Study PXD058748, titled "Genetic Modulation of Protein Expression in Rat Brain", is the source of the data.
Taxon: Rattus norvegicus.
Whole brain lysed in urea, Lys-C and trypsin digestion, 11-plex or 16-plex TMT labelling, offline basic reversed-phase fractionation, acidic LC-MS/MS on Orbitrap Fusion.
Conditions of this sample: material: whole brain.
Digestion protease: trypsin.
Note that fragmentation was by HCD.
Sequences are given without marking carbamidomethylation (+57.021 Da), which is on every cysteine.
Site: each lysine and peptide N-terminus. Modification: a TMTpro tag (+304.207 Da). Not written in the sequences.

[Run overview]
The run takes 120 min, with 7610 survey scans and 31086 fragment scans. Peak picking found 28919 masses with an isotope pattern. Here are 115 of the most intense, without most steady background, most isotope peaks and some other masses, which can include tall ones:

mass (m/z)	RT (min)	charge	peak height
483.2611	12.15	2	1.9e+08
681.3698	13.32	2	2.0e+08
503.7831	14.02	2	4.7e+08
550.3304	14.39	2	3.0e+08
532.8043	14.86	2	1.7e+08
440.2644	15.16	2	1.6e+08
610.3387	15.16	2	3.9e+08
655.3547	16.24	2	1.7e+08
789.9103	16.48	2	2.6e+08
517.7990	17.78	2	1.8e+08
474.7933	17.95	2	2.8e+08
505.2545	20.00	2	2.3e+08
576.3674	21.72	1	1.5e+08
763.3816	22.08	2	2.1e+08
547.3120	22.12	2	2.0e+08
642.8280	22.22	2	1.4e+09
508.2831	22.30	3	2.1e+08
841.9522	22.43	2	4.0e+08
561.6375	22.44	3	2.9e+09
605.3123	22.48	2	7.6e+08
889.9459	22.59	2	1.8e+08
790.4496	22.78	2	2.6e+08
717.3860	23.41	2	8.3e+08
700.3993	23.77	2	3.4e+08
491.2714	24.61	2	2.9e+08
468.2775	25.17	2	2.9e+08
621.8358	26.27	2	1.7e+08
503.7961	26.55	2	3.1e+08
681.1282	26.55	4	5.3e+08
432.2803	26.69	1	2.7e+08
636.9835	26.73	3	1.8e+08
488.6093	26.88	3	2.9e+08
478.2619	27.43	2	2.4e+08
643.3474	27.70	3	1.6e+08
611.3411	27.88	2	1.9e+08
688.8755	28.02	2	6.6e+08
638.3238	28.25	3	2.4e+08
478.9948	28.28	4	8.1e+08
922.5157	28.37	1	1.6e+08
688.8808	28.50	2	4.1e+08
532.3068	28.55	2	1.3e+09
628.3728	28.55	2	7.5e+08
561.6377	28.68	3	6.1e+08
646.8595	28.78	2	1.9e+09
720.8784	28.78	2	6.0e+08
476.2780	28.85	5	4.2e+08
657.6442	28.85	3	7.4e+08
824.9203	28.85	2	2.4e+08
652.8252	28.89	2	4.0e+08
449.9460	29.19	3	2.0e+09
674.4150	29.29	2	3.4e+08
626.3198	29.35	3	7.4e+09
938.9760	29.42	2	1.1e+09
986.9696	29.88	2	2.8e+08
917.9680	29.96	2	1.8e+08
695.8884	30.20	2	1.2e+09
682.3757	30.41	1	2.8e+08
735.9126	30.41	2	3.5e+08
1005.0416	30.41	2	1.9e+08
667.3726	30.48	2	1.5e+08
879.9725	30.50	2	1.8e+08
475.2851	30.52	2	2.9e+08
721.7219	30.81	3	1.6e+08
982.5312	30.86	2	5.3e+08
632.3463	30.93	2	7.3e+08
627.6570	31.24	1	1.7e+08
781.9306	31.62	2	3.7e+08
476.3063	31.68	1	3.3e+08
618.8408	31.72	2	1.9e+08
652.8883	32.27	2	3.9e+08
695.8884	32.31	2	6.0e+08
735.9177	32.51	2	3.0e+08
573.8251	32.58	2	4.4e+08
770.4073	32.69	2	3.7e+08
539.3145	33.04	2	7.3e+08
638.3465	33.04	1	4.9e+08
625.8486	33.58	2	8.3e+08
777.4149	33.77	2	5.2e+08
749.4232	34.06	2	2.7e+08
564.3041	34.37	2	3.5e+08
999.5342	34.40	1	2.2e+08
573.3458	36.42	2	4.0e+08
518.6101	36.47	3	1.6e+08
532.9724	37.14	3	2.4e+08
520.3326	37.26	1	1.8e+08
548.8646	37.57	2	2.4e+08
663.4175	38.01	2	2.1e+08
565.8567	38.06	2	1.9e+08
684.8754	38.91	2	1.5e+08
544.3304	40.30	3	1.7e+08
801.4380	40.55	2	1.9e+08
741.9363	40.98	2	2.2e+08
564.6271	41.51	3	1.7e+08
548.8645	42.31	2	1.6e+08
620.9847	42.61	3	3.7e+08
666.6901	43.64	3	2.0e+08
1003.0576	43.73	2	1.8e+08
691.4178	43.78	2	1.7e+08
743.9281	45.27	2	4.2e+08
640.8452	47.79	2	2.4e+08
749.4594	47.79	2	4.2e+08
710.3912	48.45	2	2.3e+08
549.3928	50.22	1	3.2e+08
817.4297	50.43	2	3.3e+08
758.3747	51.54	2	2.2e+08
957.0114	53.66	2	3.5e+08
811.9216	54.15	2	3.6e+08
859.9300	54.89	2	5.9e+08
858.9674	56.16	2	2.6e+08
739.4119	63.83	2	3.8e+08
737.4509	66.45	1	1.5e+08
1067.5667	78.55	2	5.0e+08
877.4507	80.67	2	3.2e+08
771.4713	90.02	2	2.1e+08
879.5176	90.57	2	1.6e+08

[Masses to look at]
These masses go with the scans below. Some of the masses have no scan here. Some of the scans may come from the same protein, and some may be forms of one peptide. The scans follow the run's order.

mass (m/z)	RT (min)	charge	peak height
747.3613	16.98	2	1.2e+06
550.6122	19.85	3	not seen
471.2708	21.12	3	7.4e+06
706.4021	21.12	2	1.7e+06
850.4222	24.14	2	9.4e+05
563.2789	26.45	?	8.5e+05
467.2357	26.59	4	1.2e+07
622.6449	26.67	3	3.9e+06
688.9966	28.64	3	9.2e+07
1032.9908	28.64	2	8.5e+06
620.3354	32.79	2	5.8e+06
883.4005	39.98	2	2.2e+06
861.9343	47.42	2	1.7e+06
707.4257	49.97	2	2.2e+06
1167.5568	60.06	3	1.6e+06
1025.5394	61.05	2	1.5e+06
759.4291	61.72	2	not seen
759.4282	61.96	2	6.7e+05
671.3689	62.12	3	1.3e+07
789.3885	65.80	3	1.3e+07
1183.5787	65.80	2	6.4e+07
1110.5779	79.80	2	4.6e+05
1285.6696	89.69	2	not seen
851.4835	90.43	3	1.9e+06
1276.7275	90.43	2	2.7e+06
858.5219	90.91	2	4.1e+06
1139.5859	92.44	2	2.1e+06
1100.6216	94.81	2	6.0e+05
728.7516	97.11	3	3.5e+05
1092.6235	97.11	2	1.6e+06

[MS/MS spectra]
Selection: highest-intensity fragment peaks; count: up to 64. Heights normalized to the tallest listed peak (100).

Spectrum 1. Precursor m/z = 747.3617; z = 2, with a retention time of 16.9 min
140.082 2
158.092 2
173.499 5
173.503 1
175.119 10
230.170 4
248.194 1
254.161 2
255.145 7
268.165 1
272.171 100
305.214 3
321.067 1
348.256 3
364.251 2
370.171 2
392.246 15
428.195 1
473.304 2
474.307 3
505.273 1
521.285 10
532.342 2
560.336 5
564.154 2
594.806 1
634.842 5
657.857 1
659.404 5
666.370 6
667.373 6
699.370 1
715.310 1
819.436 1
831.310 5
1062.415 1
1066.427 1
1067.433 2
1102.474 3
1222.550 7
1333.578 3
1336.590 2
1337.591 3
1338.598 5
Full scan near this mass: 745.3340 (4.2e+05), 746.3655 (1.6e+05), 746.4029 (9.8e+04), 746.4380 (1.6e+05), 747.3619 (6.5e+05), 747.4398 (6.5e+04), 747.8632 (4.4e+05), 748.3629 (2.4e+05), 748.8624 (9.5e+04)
Candidate: SPAVCCQDPR
Reliability: 99%
Close rivals: -
Assignments: {"272.171": "y2", "392.246": "b1", "175.119": "y1", "1222.550": "b8", "255.145": "y2-NH3", "659.404": "b4", "560.336": "b3", "1102.474": "y9", "305.214": "intact tag", "364.251": "a1", "254.161": "y2-H2O", "158.092": "y1-NH3", "532.342": "a3", "564.154": "internal-CCQD", "370.171": "y3-NH3", "428.195": "internal-PAVC", "268.165": "internal-PAV", "819.436": "b5", "321.067": "internal-CC"}

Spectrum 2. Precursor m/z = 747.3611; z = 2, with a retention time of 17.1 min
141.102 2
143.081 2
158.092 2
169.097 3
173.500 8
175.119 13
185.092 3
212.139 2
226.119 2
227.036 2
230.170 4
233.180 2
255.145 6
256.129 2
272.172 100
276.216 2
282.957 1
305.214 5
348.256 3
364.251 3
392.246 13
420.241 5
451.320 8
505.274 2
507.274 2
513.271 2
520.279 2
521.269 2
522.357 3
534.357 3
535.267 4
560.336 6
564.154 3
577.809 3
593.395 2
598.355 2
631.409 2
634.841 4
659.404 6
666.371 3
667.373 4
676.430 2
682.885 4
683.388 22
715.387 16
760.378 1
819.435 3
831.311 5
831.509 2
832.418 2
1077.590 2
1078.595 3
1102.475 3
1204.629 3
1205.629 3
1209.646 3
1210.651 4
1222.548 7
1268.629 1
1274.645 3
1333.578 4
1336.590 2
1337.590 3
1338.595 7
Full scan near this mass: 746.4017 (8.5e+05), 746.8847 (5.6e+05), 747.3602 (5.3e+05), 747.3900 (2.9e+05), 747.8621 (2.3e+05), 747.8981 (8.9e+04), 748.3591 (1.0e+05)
The same precursor as scan 1 and at about the same time. Shared peaks include that scan's b1, b3, b4, b5, b8, y1, y2 and y9.
Candidate: SPAVCCQDPR
Reliability: 98%
Close rivals: -
Assignments: {"272.172": "y2", "392.246": "b1", "175.119": "y1", "1222.548": "b8", "560.336": "b3", "255.145": "y2-NH3", "659.404": "b4", "305.214": "intact tag", "364.251": "a1", "1102.475": "y9", "169.097": "internal-PA", "819.435": "b5", "564.154": "internal-CCQD", "141.102": "internal-PA-CO", "158.092": "y1-NH3", "631.409": "a4"}

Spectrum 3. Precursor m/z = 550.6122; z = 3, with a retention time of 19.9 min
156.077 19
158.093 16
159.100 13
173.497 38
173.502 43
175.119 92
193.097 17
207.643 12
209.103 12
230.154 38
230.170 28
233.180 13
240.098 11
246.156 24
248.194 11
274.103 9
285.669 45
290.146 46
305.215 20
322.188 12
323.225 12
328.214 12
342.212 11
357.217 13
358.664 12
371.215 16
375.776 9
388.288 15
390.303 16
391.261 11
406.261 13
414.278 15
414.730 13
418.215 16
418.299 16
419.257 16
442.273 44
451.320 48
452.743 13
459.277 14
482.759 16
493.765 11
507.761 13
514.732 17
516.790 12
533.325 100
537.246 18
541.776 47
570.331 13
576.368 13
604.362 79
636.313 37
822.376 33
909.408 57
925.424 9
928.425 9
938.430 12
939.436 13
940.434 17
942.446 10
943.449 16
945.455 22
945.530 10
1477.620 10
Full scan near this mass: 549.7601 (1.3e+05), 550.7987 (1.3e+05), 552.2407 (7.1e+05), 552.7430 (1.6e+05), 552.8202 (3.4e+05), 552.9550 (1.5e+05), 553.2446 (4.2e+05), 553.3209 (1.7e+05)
Candidate: IDAHSGEVCTTR
Reliability: 99%
Close rivals: -
Assignments: {"533.325": "b2", "175.119": "y1", "604.362": "b3", "909.408": "y8", "636.313": "y5", "822.376": "y7", "305.215": "intact tag", "537.246": "y4", "514.732": "y9-H2O++", "158.093": "y1-NH3", "418.299": "b1", "390.303": "a1", "371.215": "b4++", "576.368": "a3", "414.730": "b5++", "507.761": "b7++", "274.103": "internal-SGE"}

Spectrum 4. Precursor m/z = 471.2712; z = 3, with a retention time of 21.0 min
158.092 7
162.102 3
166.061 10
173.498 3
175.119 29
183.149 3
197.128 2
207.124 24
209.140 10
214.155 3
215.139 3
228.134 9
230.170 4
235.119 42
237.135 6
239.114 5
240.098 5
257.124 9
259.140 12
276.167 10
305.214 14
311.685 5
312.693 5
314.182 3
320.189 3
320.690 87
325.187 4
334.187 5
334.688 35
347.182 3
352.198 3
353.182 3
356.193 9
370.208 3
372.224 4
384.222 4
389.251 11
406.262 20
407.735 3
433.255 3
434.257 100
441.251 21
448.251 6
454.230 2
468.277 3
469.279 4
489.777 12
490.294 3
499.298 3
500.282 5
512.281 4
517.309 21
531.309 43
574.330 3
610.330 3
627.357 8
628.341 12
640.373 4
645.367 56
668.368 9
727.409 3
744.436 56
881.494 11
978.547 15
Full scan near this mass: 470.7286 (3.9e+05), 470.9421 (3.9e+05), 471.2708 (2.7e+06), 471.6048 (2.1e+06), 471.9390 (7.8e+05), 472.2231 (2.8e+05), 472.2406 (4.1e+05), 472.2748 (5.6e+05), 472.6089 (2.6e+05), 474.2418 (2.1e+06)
Candidate: EPHVQQITR
Reliability: 99%
Close rivals: -
Assignments: {"434.257": "b1", "744.436": "y6", "645.367": "y5", "531.309": "b2", "235.119": "internal-PH", "334.688": "b3++", "175.119": "y1", "207.124": "internal-PH-CO", "517.309": "y4", "441.251": "y7++", "406.262": "a1", "978.547": "y8", "305.214": "intact tag", "489.777": "y8++", "259.140": "y2-NH3", "628.341": "y5-NH3", "389.251": "y3", "881.494": "y7", "209.140": "internal-HV-CO", "276.167": "y2", "356.193": "internal-VQQ", "668.368": "b3", "257.124": "internal-QQ", "228.134": "internal-VQ", "627.357": "y5-H2O", "158.092": "y1-NH3", "237.135": "internal-HV", "448.251": "b5++", "334.187": "internal-PHV", "500.282": "y4-NH3", "640.373": "a3", "384.222": "b4++", "372.224": "y3-NH3", "512.281": "b6++", "469.279": "internal-VQQI", "499.298": "y4-H2O", "215.139": "internal-IT", "314.182": "y5-H2O++", "727.409": "y6-NH3", "370.208": "internal-QQI", "197.128": "internal-IT-H2O"}

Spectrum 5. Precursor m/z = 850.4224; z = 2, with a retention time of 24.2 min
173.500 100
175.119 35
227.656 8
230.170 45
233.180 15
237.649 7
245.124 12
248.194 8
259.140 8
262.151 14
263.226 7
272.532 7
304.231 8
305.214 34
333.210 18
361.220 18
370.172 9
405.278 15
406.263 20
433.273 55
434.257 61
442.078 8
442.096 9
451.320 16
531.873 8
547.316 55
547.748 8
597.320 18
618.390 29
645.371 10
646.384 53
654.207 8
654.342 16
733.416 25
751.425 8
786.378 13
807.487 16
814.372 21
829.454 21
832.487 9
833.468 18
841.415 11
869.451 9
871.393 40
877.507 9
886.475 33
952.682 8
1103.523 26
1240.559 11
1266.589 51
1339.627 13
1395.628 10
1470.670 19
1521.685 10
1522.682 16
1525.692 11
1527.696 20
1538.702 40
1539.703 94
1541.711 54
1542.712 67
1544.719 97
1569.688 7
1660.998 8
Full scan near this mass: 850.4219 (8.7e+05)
Candidate: EYGCGPSGQVVSR
Reliability: 99%
Close rivals: -
Assignments: {"434.257": "b1", "1266.589": "y12", "871.393": "b5", "175.119": "y1", "305.214": "intact tag", "886.475": "y9", "1103.523": "y11", "829.454": "y8", "814.372": "b4", "406.263": "a1", "361.220": "y3", "597.320": "b2", "654.342": "b3", "262.151": "y2", "786.378": "a4", "1339.627": "b10", "245.124": "y2-NH3", "1240.559": "b9", "841.415": "precursor-H2O++", "645.371": "y6", "370.172": "internal-PSGQ", "869.451": "y9-NH3"}

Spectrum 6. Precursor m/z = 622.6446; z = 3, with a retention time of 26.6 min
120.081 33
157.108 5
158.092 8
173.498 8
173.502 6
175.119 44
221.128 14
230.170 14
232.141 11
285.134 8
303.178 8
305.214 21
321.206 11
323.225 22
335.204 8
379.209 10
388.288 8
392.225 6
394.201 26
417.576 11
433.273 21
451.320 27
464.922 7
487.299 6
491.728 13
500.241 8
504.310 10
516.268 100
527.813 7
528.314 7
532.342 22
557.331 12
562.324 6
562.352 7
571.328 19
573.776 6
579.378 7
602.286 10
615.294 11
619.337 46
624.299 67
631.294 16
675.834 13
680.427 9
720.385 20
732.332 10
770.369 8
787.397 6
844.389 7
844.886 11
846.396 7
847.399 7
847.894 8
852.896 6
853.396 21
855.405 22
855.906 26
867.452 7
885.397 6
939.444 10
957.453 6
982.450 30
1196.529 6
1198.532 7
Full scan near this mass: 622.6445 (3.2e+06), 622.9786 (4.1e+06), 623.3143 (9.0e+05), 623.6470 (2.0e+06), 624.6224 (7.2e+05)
Candidate: QADTFPDRDHFGR
Reliability: 99%
Close rivals: -
Assignments: {"516.268": "y4", "624.299": "y10++", "619.337": "b3", "175.119": "y1", "120.081": "Imm-F", "982.450": "y8-NH3", "394.201": "y6++", "305.214": "intact tag", "433.273": "b1", "720.385": "b4", "631.294": "y5", "675.834": "b9++", "491.728": "y8-NH3++", "232.141": "y2", "615.294": "y10-H2O++", "379.209": "y3", "504.310": "b2", "285.134": "internal-HF", "500.241": "y8++", "158.092": "y1-NH3", "770.369": "y6-NH3", "867.452": "b5", "573.776": "y9++", "885.397": "y7-NH3", "787.397": "y6", "157.108": "y1-H2O"}

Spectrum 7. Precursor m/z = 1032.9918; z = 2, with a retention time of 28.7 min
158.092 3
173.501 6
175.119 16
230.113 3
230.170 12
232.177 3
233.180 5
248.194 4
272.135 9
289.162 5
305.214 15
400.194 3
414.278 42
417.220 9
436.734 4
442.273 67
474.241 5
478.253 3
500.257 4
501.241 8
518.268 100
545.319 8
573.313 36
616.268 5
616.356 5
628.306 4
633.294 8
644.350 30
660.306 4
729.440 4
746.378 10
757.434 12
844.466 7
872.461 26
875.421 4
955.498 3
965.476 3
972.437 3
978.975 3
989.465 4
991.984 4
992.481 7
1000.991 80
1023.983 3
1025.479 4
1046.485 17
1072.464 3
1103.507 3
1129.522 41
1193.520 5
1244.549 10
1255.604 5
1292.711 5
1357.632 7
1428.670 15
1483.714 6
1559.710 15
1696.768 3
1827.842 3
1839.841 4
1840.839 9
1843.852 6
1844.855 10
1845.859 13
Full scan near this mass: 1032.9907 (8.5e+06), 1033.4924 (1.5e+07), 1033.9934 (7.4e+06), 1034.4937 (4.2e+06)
Candidate: HMALDM[Oxidation]GNEIDTQNR
Reliability: 99%
Close rivals: -
Assignments: {"518.268": "y4", "1000.991": "precursor-CH4SO++", "442.273": "b1", "414.278": "a1", "1129.522": "y10-CH4SO", "573.313": "b2", "644.350": "b3", "872.461": "b5", "1046.485": "y9", "175.119": "y1", "305.214": "intact tag", "1428.670": "y13-CH4SO", "1559.710": "y14-CH4SO", "757.434": "b4", "1244.549": "y11-CH4SO", "746.378": "y6", "417.220": "y3", "272.135": "y2-NH3", "501.241": "y4-NH3", "545.319": "a2", "633.294": "y5", "1357.632": "y12-CH4SO", "844.466": "a5", "1483.714": "b11-CH4SO", "289.162": "y2", "616.356": "a3", "1193.520": "y10", "616.268": "y5-NH3", "1255.604": "b9-CH4SO", "660.306": "b9++", "989.465": "y8", "500.257": "y4-H2O", "729.440": "a4", "875.421": "y7", "972.437": "y8-NH3", "230.113": "internal-TQ", "400.194": "y3-NH3", "955.498": "b6-CH4SO", "1023.983": "precursor-H2O++", "158.092": "y1-NH3"}

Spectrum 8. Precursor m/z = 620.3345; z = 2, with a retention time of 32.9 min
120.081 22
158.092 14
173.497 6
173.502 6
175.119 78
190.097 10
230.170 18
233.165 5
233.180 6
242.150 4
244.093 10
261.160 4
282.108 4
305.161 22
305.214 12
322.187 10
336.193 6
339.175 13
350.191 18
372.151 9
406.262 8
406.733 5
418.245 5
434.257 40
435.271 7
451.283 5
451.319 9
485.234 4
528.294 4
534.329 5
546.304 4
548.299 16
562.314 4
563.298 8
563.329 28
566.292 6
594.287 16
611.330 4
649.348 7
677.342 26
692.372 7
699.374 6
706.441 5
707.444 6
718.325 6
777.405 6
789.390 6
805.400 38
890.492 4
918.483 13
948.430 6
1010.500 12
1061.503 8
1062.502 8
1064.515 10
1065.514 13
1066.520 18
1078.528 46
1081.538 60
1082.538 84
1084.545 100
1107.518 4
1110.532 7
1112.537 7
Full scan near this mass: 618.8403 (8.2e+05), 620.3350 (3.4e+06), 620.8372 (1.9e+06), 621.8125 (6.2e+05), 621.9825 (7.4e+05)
Candidate: ENEQLFR
Reliability: 99%
Close rivals: -
Assignments: {"175.119": "y1", "434.257": "b1", "805.400": "b4", "563.329": "y4", "677.342": "b3", "120.081": "Imm-F", "305.161": "y2-NH3", "548.299": "b2", "158.092": "y1-NH3", "918.483": "b5", "305.214": "intact tag", "322.187": "y2", "372.151": "internal-NEQ", "406.262": "a1", "435.271": "y3", "649.348": "a3", "692.372": "y5", "789.390": "y6-NH3", "777.405": "a4", "418.245": "y3-NH3", "546.304": "y4-NH3", "485.234": "internal-NEQL", "611.330": "precursor-H2O++", "890.492": "a5"}

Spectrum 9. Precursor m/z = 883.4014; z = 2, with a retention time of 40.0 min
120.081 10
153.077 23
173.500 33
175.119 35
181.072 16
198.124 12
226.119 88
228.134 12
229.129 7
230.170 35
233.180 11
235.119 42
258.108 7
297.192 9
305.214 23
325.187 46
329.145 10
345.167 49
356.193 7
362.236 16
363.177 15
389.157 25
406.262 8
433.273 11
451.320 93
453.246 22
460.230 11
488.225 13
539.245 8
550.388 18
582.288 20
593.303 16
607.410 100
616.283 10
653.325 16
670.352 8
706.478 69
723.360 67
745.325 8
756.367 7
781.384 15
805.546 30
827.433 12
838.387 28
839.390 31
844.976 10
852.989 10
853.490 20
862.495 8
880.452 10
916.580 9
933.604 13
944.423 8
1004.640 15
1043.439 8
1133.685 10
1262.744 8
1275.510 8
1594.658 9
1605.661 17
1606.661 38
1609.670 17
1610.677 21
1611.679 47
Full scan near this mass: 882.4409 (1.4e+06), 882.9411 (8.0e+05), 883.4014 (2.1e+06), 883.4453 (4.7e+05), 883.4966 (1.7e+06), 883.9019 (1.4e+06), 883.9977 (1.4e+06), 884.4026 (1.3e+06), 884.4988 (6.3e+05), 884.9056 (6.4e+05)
Candidate: GACYGDDACFVAR
Reliability: 90%
Close rivals: -
Assignments: {"723.360": "y6", "175.119": "y1", "838.387": "y7", "305.214": "intact tag", "362.236": "b1", "593.303": "b3", "433.273": "b2", "120.081": "Imm-F", "1043.439": "b7", "229.129": "y2-NH3", "756.367": "b4"}

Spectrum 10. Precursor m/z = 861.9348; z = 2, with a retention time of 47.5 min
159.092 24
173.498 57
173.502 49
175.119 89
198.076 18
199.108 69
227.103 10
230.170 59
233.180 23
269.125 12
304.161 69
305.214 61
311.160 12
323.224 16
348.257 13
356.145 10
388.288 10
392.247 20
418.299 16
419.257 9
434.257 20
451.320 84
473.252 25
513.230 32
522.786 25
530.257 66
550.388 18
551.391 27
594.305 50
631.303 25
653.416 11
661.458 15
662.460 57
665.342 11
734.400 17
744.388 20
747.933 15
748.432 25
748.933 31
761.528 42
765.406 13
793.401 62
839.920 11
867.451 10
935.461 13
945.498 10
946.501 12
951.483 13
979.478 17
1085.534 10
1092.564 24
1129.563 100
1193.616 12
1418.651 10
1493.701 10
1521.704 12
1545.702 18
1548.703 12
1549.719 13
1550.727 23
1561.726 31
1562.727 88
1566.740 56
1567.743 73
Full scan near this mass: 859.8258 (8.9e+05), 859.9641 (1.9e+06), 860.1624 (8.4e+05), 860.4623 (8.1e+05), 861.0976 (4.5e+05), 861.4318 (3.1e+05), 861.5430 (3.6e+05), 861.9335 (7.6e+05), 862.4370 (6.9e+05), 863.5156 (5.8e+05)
Candidate: SSDAQWLTPEER
Reliability: 99%
Close rivals: -
Assignments: {"1129.563": "y9", "175.119": "y1", "304.161": "y2", "530.257": "y4", "793.401": "b5", "305.214": "intact tag", "594.305": "b3", "513.230": "y4-NH3", "631.303": "y5", "159.092": "Imm-W", "1092.564": "b7", "392.247": "b1", "744.388": "y6", "979.478": "b6", "951.483": "a6", "765.406": "a5", "1193.616": "b8", "665.342": "b4", "356.145": "internal-PEE"}

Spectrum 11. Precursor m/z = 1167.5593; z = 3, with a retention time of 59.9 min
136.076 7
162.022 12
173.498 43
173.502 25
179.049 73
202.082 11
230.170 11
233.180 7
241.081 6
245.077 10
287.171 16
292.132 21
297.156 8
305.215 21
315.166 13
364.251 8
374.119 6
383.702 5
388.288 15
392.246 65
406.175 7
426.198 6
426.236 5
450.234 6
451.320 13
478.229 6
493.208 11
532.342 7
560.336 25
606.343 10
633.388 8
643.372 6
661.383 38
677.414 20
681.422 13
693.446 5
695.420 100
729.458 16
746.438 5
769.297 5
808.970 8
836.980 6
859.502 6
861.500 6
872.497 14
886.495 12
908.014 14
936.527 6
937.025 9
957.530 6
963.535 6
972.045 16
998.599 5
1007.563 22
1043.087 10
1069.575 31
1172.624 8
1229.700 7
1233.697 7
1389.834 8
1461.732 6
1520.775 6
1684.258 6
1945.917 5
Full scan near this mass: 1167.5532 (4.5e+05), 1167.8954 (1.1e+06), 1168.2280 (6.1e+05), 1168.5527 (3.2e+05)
Candidate: SPATPQAKPEGAAGAAAEEEEDEYSGGLC
Reliability: 99%
Close rivals: -
Assignments: {"695.420": "b8++", "179.049": "y1", "392.246": "b1", "661.383": "b4", "560.336": "b3", "1007.563": "b16++", "292.132": "y2", "305.215": "intact tag", "972.045": "b15++", "729.458": "internal-PQAK", "872.497": "b12++", "908.014": "b13++", "315.166": "internal-SGGL", "886.495": "b6", "493.208": "y5", "202.082": "internal-SGG", "245.077": "internal-ED", "1043.087": "b17++", "937.025": "b14++ isotope", "1389.834": "b8", "364.251": "a1", "297.156": "internal-PQA", "633.388": "a4", "406.175": "y4", "136.076": "Imm-Y", "532.342": "a3", "936.527": "b14++", "957.530": "b7", "963.535": "b15-NH3++", "836.980": "b11++", "374.119": "internal-EED", "426.198": "internal-PEGAA", "643.372": "b4-H2O"}

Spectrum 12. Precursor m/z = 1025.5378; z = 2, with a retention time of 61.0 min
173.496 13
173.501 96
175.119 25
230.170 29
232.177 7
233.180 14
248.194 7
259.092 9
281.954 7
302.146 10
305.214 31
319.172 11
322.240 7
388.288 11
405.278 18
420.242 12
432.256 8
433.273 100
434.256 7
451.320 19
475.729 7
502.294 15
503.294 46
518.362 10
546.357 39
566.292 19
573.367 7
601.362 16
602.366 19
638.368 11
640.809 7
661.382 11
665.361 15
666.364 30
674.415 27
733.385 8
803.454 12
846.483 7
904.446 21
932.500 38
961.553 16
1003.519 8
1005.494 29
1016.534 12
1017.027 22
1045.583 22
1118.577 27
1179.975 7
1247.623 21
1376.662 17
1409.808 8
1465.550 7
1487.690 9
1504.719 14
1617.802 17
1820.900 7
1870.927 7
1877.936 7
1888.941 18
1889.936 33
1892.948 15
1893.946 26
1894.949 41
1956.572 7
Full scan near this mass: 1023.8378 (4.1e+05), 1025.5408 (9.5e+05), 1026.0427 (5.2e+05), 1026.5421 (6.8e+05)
Candidate: QIQEEITGNTEALSGR
Reliability: 99%
Close rivals: -
Assignments: {"433.273": "b1", "503.294": "y5", "546.357": "b2", "932.500": "b5", "305.214": "intact tag", "1005.494": "y10", "674.415": "b3", "1118.577": "y11", "175.119": "y1", "1045.583": "b6", "1017.027": "precursor-NH3++", "904.446": "y9", "1247.623": "y12", "405.278": "a1", "1617.802": "y15", "1376.662": "y13", "1504.719": "y14", "1016.534": "precursor-H2O++", "803.454": "b4", "319.172": "y3", "518.362": "a2", "302.146": "y3-NH3", "259.092": "internal-EE", "1487.690": "y14-NH3", "432.256": "y4", "733.385": "y7"}

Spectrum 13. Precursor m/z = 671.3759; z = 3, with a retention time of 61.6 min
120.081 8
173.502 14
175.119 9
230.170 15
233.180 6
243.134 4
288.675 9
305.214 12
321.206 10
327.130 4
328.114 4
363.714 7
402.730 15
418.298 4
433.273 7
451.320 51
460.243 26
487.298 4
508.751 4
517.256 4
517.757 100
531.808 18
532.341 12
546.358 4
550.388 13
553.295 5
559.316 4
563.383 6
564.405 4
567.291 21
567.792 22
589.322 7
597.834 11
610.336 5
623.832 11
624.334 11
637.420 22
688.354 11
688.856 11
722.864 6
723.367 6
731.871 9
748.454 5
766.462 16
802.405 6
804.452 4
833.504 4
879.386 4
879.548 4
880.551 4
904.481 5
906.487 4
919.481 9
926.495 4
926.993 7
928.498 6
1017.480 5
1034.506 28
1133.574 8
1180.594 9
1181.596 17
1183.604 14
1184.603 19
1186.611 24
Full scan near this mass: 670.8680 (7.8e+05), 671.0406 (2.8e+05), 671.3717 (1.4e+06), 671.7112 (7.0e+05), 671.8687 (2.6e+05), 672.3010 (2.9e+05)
Candidate: RDLDDDVIESVK
Reliability: 99%
Close rivals: -
Assignments: {"517.757": "b6++", "451.320": "y1", "1034.506": "b6", "460.243": "b5++", "567.792": "b7++ isotope", "637.420": "y3", "567.291": "b7++", "766.462": "y4", "402.730": "b4++", "550.388": "y2", "305.214": "intact tag", "624.334": "b8++ isotope", "688.856": "b9++ isotope", "623.832": "b8++", "688.354": "b9++", "919.481": "b5", "731.871": "b10++", "288.675": "b2++", "1133.574": "b7", "723.367": "b10-H2O++ isotope", "722.864": "b10-H2O++", "748.454": "y4-H2O", "1017.480": "b6-NH3", "243.134": "internal-IE", "880.551": "y5 isotope", "804.452": "b4", "879.548": "y5", "508.751": "b6-H2O++", "559.316": "b2-NH3"}

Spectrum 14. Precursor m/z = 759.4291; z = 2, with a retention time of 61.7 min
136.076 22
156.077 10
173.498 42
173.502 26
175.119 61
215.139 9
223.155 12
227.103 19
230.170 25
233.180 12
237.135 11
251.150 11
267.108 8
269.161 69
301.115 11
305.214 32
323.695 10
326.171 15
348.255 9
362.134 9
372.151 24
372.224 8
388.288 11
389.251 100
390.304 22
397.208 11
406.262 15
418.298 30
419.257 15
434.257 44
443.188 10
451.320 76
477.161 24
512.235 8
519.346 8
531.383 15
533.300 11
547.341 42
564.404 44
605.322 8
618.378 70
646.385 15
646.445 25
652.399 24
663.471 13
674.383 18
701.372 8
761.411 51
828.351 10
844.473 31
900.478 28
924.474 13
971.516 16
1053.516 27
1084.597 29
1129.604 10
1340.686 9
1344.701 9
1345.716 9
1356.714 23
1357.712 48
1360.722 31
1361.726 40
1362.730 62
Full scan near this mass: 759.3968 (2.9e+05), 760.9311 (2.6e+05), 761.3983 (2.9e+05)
Candidate: ELAPEVADTLR
Reliability: 99%
Close rivals: -
Assignments: {"389.251": "y3", "618.378": "b3", "175.119": "y1", "434.257": "b1", "547.341": "b2", "305.214": "intact tag", "844.473": "b5", "1084.597": "y10", "900.478": "y8", "674.383": "y6", "971.516": "y9", "326.171": "internal-PEV", "406.262": "a1", "397.208": "internal-APEV", "1129.604": "b8", "512.235": "internal-PEVAD", "519.346": "a2", "372.224": "y3-NH3"}

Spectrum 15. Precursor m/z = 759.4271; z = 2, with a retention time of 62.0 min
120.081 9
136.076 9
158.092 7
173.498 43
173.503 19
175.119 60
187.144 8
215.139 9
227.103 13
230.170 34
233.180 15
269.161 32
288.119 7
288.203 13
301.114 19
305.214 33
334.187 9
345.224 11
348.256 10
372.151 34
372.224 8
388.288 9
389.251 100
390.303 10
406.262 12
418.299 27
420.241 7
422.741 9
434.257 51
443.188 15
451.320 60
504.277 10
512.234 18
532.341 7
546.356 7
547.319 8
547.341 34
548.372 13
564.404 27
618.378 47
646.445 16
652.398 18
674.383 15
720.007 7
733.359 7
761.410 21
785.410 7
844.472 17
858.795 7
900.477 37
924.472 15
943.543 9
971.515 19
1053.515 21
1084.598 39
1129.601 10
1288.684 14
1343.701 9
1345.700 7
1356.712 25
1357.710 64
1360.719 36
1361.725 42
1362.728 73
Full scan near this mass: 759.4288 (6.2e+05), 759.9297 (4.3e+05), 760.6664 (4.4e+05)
Same precursor as scan 14 and at about the same time. The peaks in common include that scan's b5, b8, y1, y3, y6, y8, y9 and y10.
Candidate: ELAPEVADTLR
Reliability: 99%
Close rivals: -
Assignments: {"389.251": "y3", "175.119": "y1", "434.257": "b1", "618.378": "b3", "1084.598": "y10", "900.477": "y8", "547.341": "b2", "305.214": "intact tag", "971.515": "y9", "512.234": "internal-PEVAD", "844.472": "b5", "674.383": "y6", "288.203": "y2", "406.262": "a1", "504.277": "y4", "1129.601": "b8", "943.543": "b6", "372.224": "y3-NH3", "288.119": "internal-ADT", "158.092": "y1-NH3", "785.410": "y7-H2O"}

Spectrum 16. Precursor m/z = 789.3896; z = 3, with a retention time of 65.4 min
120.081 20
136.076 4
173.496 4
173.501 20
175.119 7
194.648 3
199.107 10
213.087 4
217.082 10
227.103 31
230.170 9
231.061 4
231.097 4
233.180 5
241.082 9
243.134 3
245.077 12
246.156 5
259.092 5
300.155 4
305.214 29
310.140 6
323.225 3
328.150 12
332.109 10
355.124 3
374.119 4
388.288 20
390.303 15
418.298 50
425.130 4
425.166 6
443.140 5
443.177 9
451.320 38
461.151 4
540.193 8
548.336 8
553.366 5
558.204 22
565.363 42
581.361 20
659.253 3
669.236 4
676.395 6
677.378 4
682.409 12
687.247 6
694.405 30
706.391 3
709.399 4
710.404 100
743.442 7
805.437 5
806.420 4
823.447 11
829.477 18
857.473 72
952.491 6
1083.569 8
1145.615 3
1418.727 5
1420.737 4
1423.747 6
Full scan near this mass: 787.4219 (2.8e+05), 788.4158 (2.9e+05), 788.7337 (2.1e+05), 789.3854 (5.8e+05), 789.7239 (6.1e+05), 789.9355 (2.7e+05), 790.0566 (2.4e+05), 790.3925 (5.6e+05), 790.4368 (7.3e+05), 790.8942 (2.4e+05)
Candidate: IYEFPETDDEEENK
Reliability: 99%
Close rivals: -
Assignments: {"710.404": "b3", "857.473": "b4", "418.298": "b1", "565.363": "y2", "451.320": "y1", "227.103": "internal-PE", "694.405": "y3", "305.214": "intact tag", "558.204": "internal-PETDD", "120.081": "Imm-F", "581.361": "b2", "829.477": "a4", "390.303": "a1", "328.150": "internal-PET", "682.409": "a3", "245.077": "internal-DE", "823.447": "y4", "332.109": "internal-TDD", "217.082": "internal-TD", "199.107": "internal-PE-CO", "241.082": "internal-EE-H2O", "443.177": "internal-PETD", "548.336": "y2-NH3", "1083.569": "b6", "952.491": "y5", "676.395": "y3-H2O", "310.140": "internal-PET-H2O", "687.247": "internal-PETDDE", "553.366": "a2", "805.437": "y4-H2O", "259.092": "internal-EE", "213.087": "internal-ET-H2O", "231.061": "internal-DD", "136.076": "Imm-Y", "677.378": "y3-NH3", "374.119": "internal-DEE", "231.097": "internal-ET", "806.420": "y4-NH3", "461.151": "internal-ETDD"}

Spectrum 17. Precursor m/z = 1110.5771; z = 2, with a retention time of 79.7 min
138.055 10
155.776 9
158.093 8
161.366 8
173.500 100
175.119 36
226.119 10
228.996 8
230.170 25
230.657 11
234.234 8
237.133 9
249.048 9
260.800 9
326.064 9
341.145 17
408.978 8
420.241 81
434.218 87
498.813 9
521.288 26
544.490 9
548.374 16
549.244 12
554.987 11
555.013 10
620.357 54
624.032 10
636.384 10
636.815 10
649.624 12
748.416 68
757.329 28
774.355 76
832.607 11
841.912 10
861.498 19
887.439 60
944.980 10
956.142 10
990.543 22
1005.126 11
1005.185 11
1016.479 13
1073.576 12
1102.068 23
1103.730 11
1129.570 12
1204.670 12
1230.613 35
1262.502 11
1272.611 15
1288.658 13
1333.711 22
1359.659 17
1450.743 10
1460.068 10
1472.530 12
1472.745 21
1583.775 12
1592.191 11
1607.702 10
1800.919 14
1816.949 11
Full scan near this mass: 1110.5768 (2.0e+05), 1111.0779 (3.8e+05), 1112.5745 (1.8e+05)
Candidate: DTVQLETLELPQDCVR
Reliability: 99%
Close rivals: -
Assignments: {"434.218": "y3", "420.241": "b1", "774.355": "y6", "748.416": "b4", "887.439": "y7", "620.357": "b3", "175.119": "y1", "1230.613": "y10", "757.329": "y6-NH3", "521.288": "b2", "1102.068": "precursor-NH3++", "1333.711": "b9", "990.543": "b6", "1472.745": "y12", "861.498": "b5", "341.145": "internal-PQD", "1359.659": "y11", "1800.919": "y15", "1016.479": "y8", "1204.670": "b8", "1583.775": "y13-NH3", "1129.570": "y9", "549.244": "y4", "1073.576": "b7-H2O", "226.119": "internal-PQ", "158.093": "y1-NH3"}

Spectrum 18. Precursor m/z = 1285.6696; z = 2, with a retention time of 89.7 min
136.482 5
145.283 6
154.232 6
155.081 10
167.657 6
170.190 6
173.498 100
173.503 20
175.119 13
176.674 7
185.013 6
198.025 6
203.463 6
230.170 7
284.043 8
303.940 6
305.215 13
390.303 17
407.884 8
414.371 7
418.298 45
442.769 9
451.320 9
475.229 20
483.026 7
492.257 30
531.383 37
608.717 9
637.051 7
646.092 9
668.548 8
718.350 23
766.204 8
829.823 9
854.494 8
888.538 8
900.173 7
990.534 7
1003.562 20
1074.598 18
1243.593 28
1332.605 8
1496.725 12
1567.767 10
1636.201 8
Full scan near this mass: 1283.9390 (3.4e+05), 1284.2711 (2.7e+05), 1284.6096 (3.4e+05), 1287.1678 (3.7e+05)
Candidate: ILLEDDAPGVPGEIEPEPGYR
Reliability: 90%
Close rivals: -
Assignments: {"418.298": "b1", "531.383": "b2", "492.257": "y4", "1243.593": "y11", "718.350": "y6", "475.229": "y4-NH3", "1003.562": "b6", "1074.598": "b7", "390.303": "a1", "175.119": "y1", "305.215": "intact tag", "1496.725": "y14", "155.081": "internal-PG", "1567.767": "y15", "888.538": "b5"}

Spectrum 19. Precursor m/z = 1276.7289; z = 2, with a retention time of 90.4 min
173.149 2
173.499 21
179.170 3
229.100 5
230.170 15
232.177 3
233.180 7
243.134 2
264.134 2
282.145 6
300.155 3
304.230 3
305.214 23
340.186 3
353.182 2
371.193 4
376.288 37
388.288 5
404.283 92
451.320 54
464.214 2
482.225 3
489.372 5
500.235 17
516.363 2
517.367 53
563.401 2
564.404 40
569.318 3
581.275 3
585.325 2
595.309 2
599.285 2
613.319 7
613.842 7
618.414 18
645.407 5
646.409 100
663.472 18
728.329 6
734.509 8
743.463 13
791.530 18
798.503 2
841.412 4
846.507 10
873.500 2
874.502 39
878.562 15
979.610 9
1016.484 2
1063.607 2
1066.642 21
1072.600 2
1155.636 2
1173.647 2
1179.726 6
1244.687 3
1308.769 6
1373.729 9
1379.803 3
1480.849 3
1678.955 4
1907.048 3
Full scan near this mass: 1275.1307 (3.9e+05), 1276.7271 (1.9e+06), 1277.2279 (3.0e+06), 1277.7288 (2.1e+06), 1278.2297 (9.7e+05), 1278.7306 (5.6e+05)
Candidate: VLEPMPTTAEISTSGAVLK
Reliability: 99%
Close rivals: -
Assignments: {"646.409": "b3", "404.283": "b1", "451.320": "y1", "517.367": "b2", "564.404": "y2", "874.502": "b5", "376.288": "a1", "305.214": "intact tag", "1066.642": "y8", "663.472": "y3", "791.530": "y5", "618.414": "a3", "500.235": "internal-PTTAE", "878.562": "y6", "743.463": "b4", "846.507": "a5", "979.610": "y7", "1373.729": "b10", "734.509": "y4", "613.319": "internal-PTTAEI", "1179.726": "y9", "1308.769": "y10", "282.145": "internal-PTT-H2O", "229.100": "internal-PM", "489.372": "a2", "1678.955": "y14", "371.193": "internal-PTTA", "1907.048": "y16", "300.155": "internal-PTT", "1244.687": "b9", "1480.849": "y12", "340.186": "internal-LEP", "1379.803": "y11", "1072.600": "b7", "243.134": "internal-LE", "599.285": "internal-PMPTTA", "1173.647": "b8", "1155.636": "b8-H2O"}

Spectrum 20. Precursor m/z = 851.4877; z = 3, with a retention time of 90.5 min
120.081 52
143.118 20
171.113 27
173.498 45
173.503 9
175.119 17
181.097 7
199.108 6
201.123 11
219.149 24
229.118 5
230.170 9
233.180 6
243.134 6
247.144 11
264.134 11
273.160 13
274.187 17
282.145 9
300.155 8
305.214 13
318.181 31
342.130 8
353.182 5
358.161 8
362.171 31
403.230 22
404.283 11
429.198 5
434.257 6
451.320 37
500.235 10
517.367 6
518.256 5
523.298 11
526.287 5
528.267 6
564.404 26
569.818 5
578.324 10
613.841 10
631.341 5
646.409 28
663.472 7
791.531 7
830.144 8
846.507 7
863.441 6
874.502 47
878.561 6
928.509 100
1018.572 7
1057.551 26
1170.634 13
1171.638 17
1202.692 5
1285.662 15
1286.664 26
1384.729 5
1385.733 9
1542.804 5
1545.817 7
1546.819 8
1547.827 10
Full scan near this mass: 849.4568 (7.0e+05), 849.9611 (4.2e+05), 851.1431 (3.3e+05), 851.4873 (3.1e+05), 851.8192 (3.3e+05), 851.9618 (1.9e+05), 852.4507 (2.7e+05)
Same neutral mass as scan 19, at another charge and at about the same time. Recurring here: that scan's b2, b3, b5, y1, y2, y3, y5 and y6.
Candidate: VLEPMPTTAEISTSGAVLK
Reliability: 99%
Close rivals: -
Assignments: {"874.502": "b5", "451.320": "y1", "646.409": "b3", "564.404": "y2", "305.214": "intact tag", "404.283": "b1", "846.507": "a5", "791.531": "y5", "663.472": "y3", "517.367": "b2", "878.561": "y6"}

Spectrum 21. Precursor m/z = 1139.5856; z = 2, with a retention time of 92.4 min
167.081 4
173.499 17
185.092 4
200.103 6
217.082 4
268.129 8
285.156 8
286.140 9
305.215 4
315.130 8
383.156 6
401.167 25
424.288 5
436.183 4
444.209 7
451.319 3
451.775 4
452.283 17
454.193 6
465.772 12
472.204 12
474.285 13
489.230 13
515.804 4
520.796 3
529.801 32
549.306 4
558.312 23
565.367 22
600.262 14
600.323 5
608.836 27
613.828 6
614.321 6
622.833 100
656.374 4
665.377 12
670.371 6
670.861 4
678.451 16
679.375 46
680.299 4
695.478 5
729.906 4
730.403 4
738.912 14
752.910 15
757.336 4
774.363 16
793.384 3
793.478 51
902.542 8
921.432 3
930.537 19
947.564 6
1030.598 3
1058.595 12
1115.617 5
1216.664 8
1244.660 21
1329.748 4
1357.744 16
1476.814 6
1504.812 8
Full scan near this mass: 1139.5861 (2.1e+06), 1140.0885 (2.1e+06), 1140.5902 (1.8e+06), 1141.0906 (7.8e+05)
Candidate: FLLDHQGELFPSTDAQGV
Reliability: 99%
Close rivals: -
Assignments: {"793.478": "b4", "679.375": "b9++", "401.167": "internal-PSTD", "565.367": "b2", "1244.660": "b8", "930.537": "b5", "452.283": "b1", "1357.744": "b9", "774.363": "y8", "678.451": "b3", "752.910": "b10++", "600.262": "internal-PSTDAQ", "489.230": "y5", "472.204": "y5-NH3", "1058.595": "b6", "286.140": "y3-NH3", "315.130": "internal-QGE", "1216.664": "a8", "285.156": "y3-H2O", "902.542": "a5", "1504.812": "b10", "1476.814": "a10", "670.371": "b9-H2O++", "200.103": "internal-AQ", "1115.617": "b7", "424.288": "a1", "1329.748": "a9", "305.215": "intact tag", "757.336": "y8-NH3", "670.861": "b9-NH3++", "217.082": "internal-TD", "185.092": "internal-PS", "167.081": "internal-PS-H2O", "1030.598": "a6", "921.432": "y9"}

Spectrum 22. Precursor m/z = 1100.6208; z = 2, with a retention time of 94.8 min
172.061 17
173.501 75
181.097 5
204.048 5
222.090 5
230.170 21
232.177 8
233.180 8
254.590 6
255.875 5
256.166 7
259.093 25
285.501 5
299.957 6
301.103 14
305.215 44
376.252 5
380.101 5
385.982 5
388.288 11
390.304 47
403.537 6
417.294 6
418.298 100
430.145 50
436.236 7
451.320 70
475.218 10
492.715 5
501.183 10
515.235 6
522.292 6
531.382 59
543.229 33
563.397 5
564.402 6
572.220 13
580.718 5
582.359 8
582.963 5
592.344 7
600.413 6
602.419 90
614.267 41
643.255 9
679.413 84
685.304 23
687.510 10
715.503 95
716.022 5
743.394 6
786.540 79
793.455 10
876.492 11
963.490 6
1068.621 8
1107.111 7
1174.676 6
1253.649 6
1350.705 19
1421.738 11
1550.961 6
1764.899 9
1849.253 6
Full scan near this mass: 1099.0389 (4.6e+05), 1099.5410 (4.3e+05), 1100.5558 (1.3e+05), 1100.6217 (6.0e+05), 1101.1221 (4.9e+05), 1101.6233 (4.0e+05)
Candidate: ILALAPTFEM[Oxidation]NPMK
Reliability: 99%
Close rivals: -
Assignments: {"418.298": "b1", "715.503": "b4", "602.419": "b3", "679.413": "y3", "786.540": "b5", "451.320": "y1", "531.382": "b2", "390.304": "a1", "305.215": "intact tag", "1350.705": "y9-CH4SO", "1421.738": "y10-CH4SO", "876.492": "y5-CH4SO", "793.455": "y4", "475.218": "internal-PTFE", "687.510": "a4", "1068.621": "precursor-CH4SO++", "582.359": "y2", "256.166": "internal-ALA", "1253.649": "y8-CH4SO"}

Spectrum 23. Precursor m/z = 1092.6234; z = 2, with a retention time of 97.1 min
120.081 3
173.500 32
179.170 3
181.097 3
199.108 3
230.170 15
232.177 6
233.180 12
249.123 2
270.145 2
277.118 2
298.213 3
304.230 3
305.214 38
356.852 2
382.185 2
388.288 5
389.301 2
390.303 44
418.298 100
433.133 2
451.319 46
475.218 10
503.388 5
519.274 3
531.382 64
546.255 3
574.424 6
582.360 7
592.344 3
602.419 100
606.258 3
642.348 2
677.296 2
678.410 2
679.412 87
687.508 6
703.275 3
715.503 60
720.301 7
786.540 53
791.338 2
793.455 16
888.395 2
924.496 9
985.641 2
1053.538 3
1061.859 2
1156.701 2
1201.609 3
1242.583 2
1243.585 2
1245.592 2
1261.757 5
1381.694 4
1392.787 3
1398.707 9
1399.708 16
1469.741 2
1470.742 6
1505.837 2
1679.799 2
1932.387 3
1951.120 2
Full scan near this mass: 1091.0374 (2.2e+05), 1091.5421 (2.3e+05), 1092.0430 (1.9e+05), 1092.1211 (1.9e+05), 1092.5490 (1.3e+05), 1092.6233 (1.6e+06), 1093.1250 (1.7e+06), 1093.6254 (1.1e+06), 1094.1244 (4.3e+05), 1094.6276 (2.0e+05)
Compared with scan 22, this peptide measures about 15.99 Da lighter. Recurring here: scan 22's b2, b3, b4, b5, y1, y2, y3 and y4.
Candidate: ILALAPTFEMNPMK
Reliability: 99%
Close rivals: -
Assignments: {"418.298": "b1", "602.419": "b3", "679.412": "y3", "531.382": "b2", "715.503": "b4", "786.540": "b5", "451.319": "y1", "390.303": "a1", "305.214": "intact tag", "793.455": "y4", "1399.708": "y9 isotope", "475.218": "internal-PTFE", "1398.707": "y9", "924.496": "y5", "720.301": "internal-PTFEMN", "582.360": "y2", "687.508": "a4", "574.424": "a3", "503.388": "a2", "120.081": "Imm-F", "1053.538": "y6", "606.258": "internal-PTFEM", "181.097": "internal-PT-H2O", "199.108": "internal-PT", "298.213": "internal-LAL", "1505.837": "b11", "277.118": "internal-FE", "1469.741": "y10", "270.145": "internal-APT", "249.123": "internal-TF"}

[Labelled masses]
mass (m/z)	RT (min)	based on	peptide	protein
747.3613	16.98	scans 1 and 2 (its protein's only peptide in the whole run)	SPAVCCQDPR	Camkk1 (rests on one peptide)
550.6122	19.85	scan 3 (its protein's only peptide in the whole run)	IDAHSGEVCTTR	Dchs1 (rests on one peptide)
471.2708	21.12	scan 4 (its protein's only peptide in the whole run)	EPHVQQITR	Thap4 (rests on one peptide)
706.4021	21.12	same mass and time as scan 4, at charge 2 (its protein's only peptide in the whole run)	EPHVQQITR	Thap4 (rests on one peptide)
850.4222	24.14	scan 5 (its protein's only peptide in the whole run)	EYGCGPSGQVVSR	Tspyl5 (rests on one peptide)
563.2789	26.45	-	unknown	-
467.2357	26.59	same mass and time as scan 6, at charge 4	QADTFPDRDHFGR	Mccc2
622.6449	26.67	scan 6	QADTFPDRDHFGR	Mccc2
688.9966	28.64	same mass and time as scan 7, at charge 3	HMALDM[Oxidation]GNEIDTQNR	Snap25
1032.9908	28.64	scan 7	HMALDM[Oxidation]GNEIDTQNR	Snap25
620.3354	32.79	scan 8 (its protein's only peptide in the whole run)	ENEQLFR	RT1-CE16 (rests on one peptide)
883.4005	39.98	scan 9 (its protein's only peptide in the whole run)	GACYGDDACFVAR	Pptc7 (rests on one peptide)
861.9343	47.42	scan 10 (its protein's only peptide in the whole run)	SSDAQWLTPEER	4a-hydroxytetrahydrobiopterin dehydratase (A6KAP8) (rests on one peptide)
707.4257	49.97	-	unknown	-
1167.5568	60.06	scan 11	SPATPQAKPEGAAGAAAEEEEDEYSGGLC	Napg
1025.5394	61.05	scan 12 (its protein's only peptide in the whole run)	QIQEEITGNTEALSGR	Parva (rests on one peptide)
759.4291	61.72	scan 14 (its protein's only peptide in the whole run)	ELAPEVADTLR	Polr1b (rests on one peptide)
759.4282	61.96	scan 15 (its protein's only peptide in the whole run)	ELAPEVADTLR	Polr1b (rests on one peptide)
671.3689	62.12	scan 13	RDLDDDVIESVK	Slc6a15
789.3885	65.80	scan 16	IYEFPETDDEEENK	Septin7
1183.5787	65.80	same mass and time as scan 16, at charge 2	IYEFPETDDEEENK	Septin7
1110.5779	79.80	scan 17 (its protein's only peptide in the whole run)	DTVQLETLELPQDCVR	Fkbp10 (rests on one peptide)
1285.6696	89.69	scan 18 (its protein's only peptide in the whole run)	ILLEDDAPGVPGEIEPEPGYR	Chd3 (rests on one peptide)
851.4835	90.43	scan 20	VLEPMPTTAEISTSGAVLK	Cntn1
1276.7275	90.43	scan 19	VLEPMPTTAEISTSGAVLK	Cntn1
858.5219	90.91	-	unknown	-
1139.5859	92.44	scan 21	FLLDHQGELFPSTDAQGV	Arhgap1
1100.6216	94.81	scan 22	ILALAPTFEM[Oxidation]NPMK	Cntn1
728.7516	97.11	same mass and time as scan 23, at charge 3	ILALAPTFEMNPMK	Cntn1
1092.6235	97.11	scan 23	ILALAPTFEMNPMK	Cntn1

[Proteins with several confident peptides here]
- Scans 19, 20, 22 and 23: 2 peptides of Contactin-1 (Cntn1, Q63198). These scans cover residues 278-296 and 408-421 of its 1021 residues.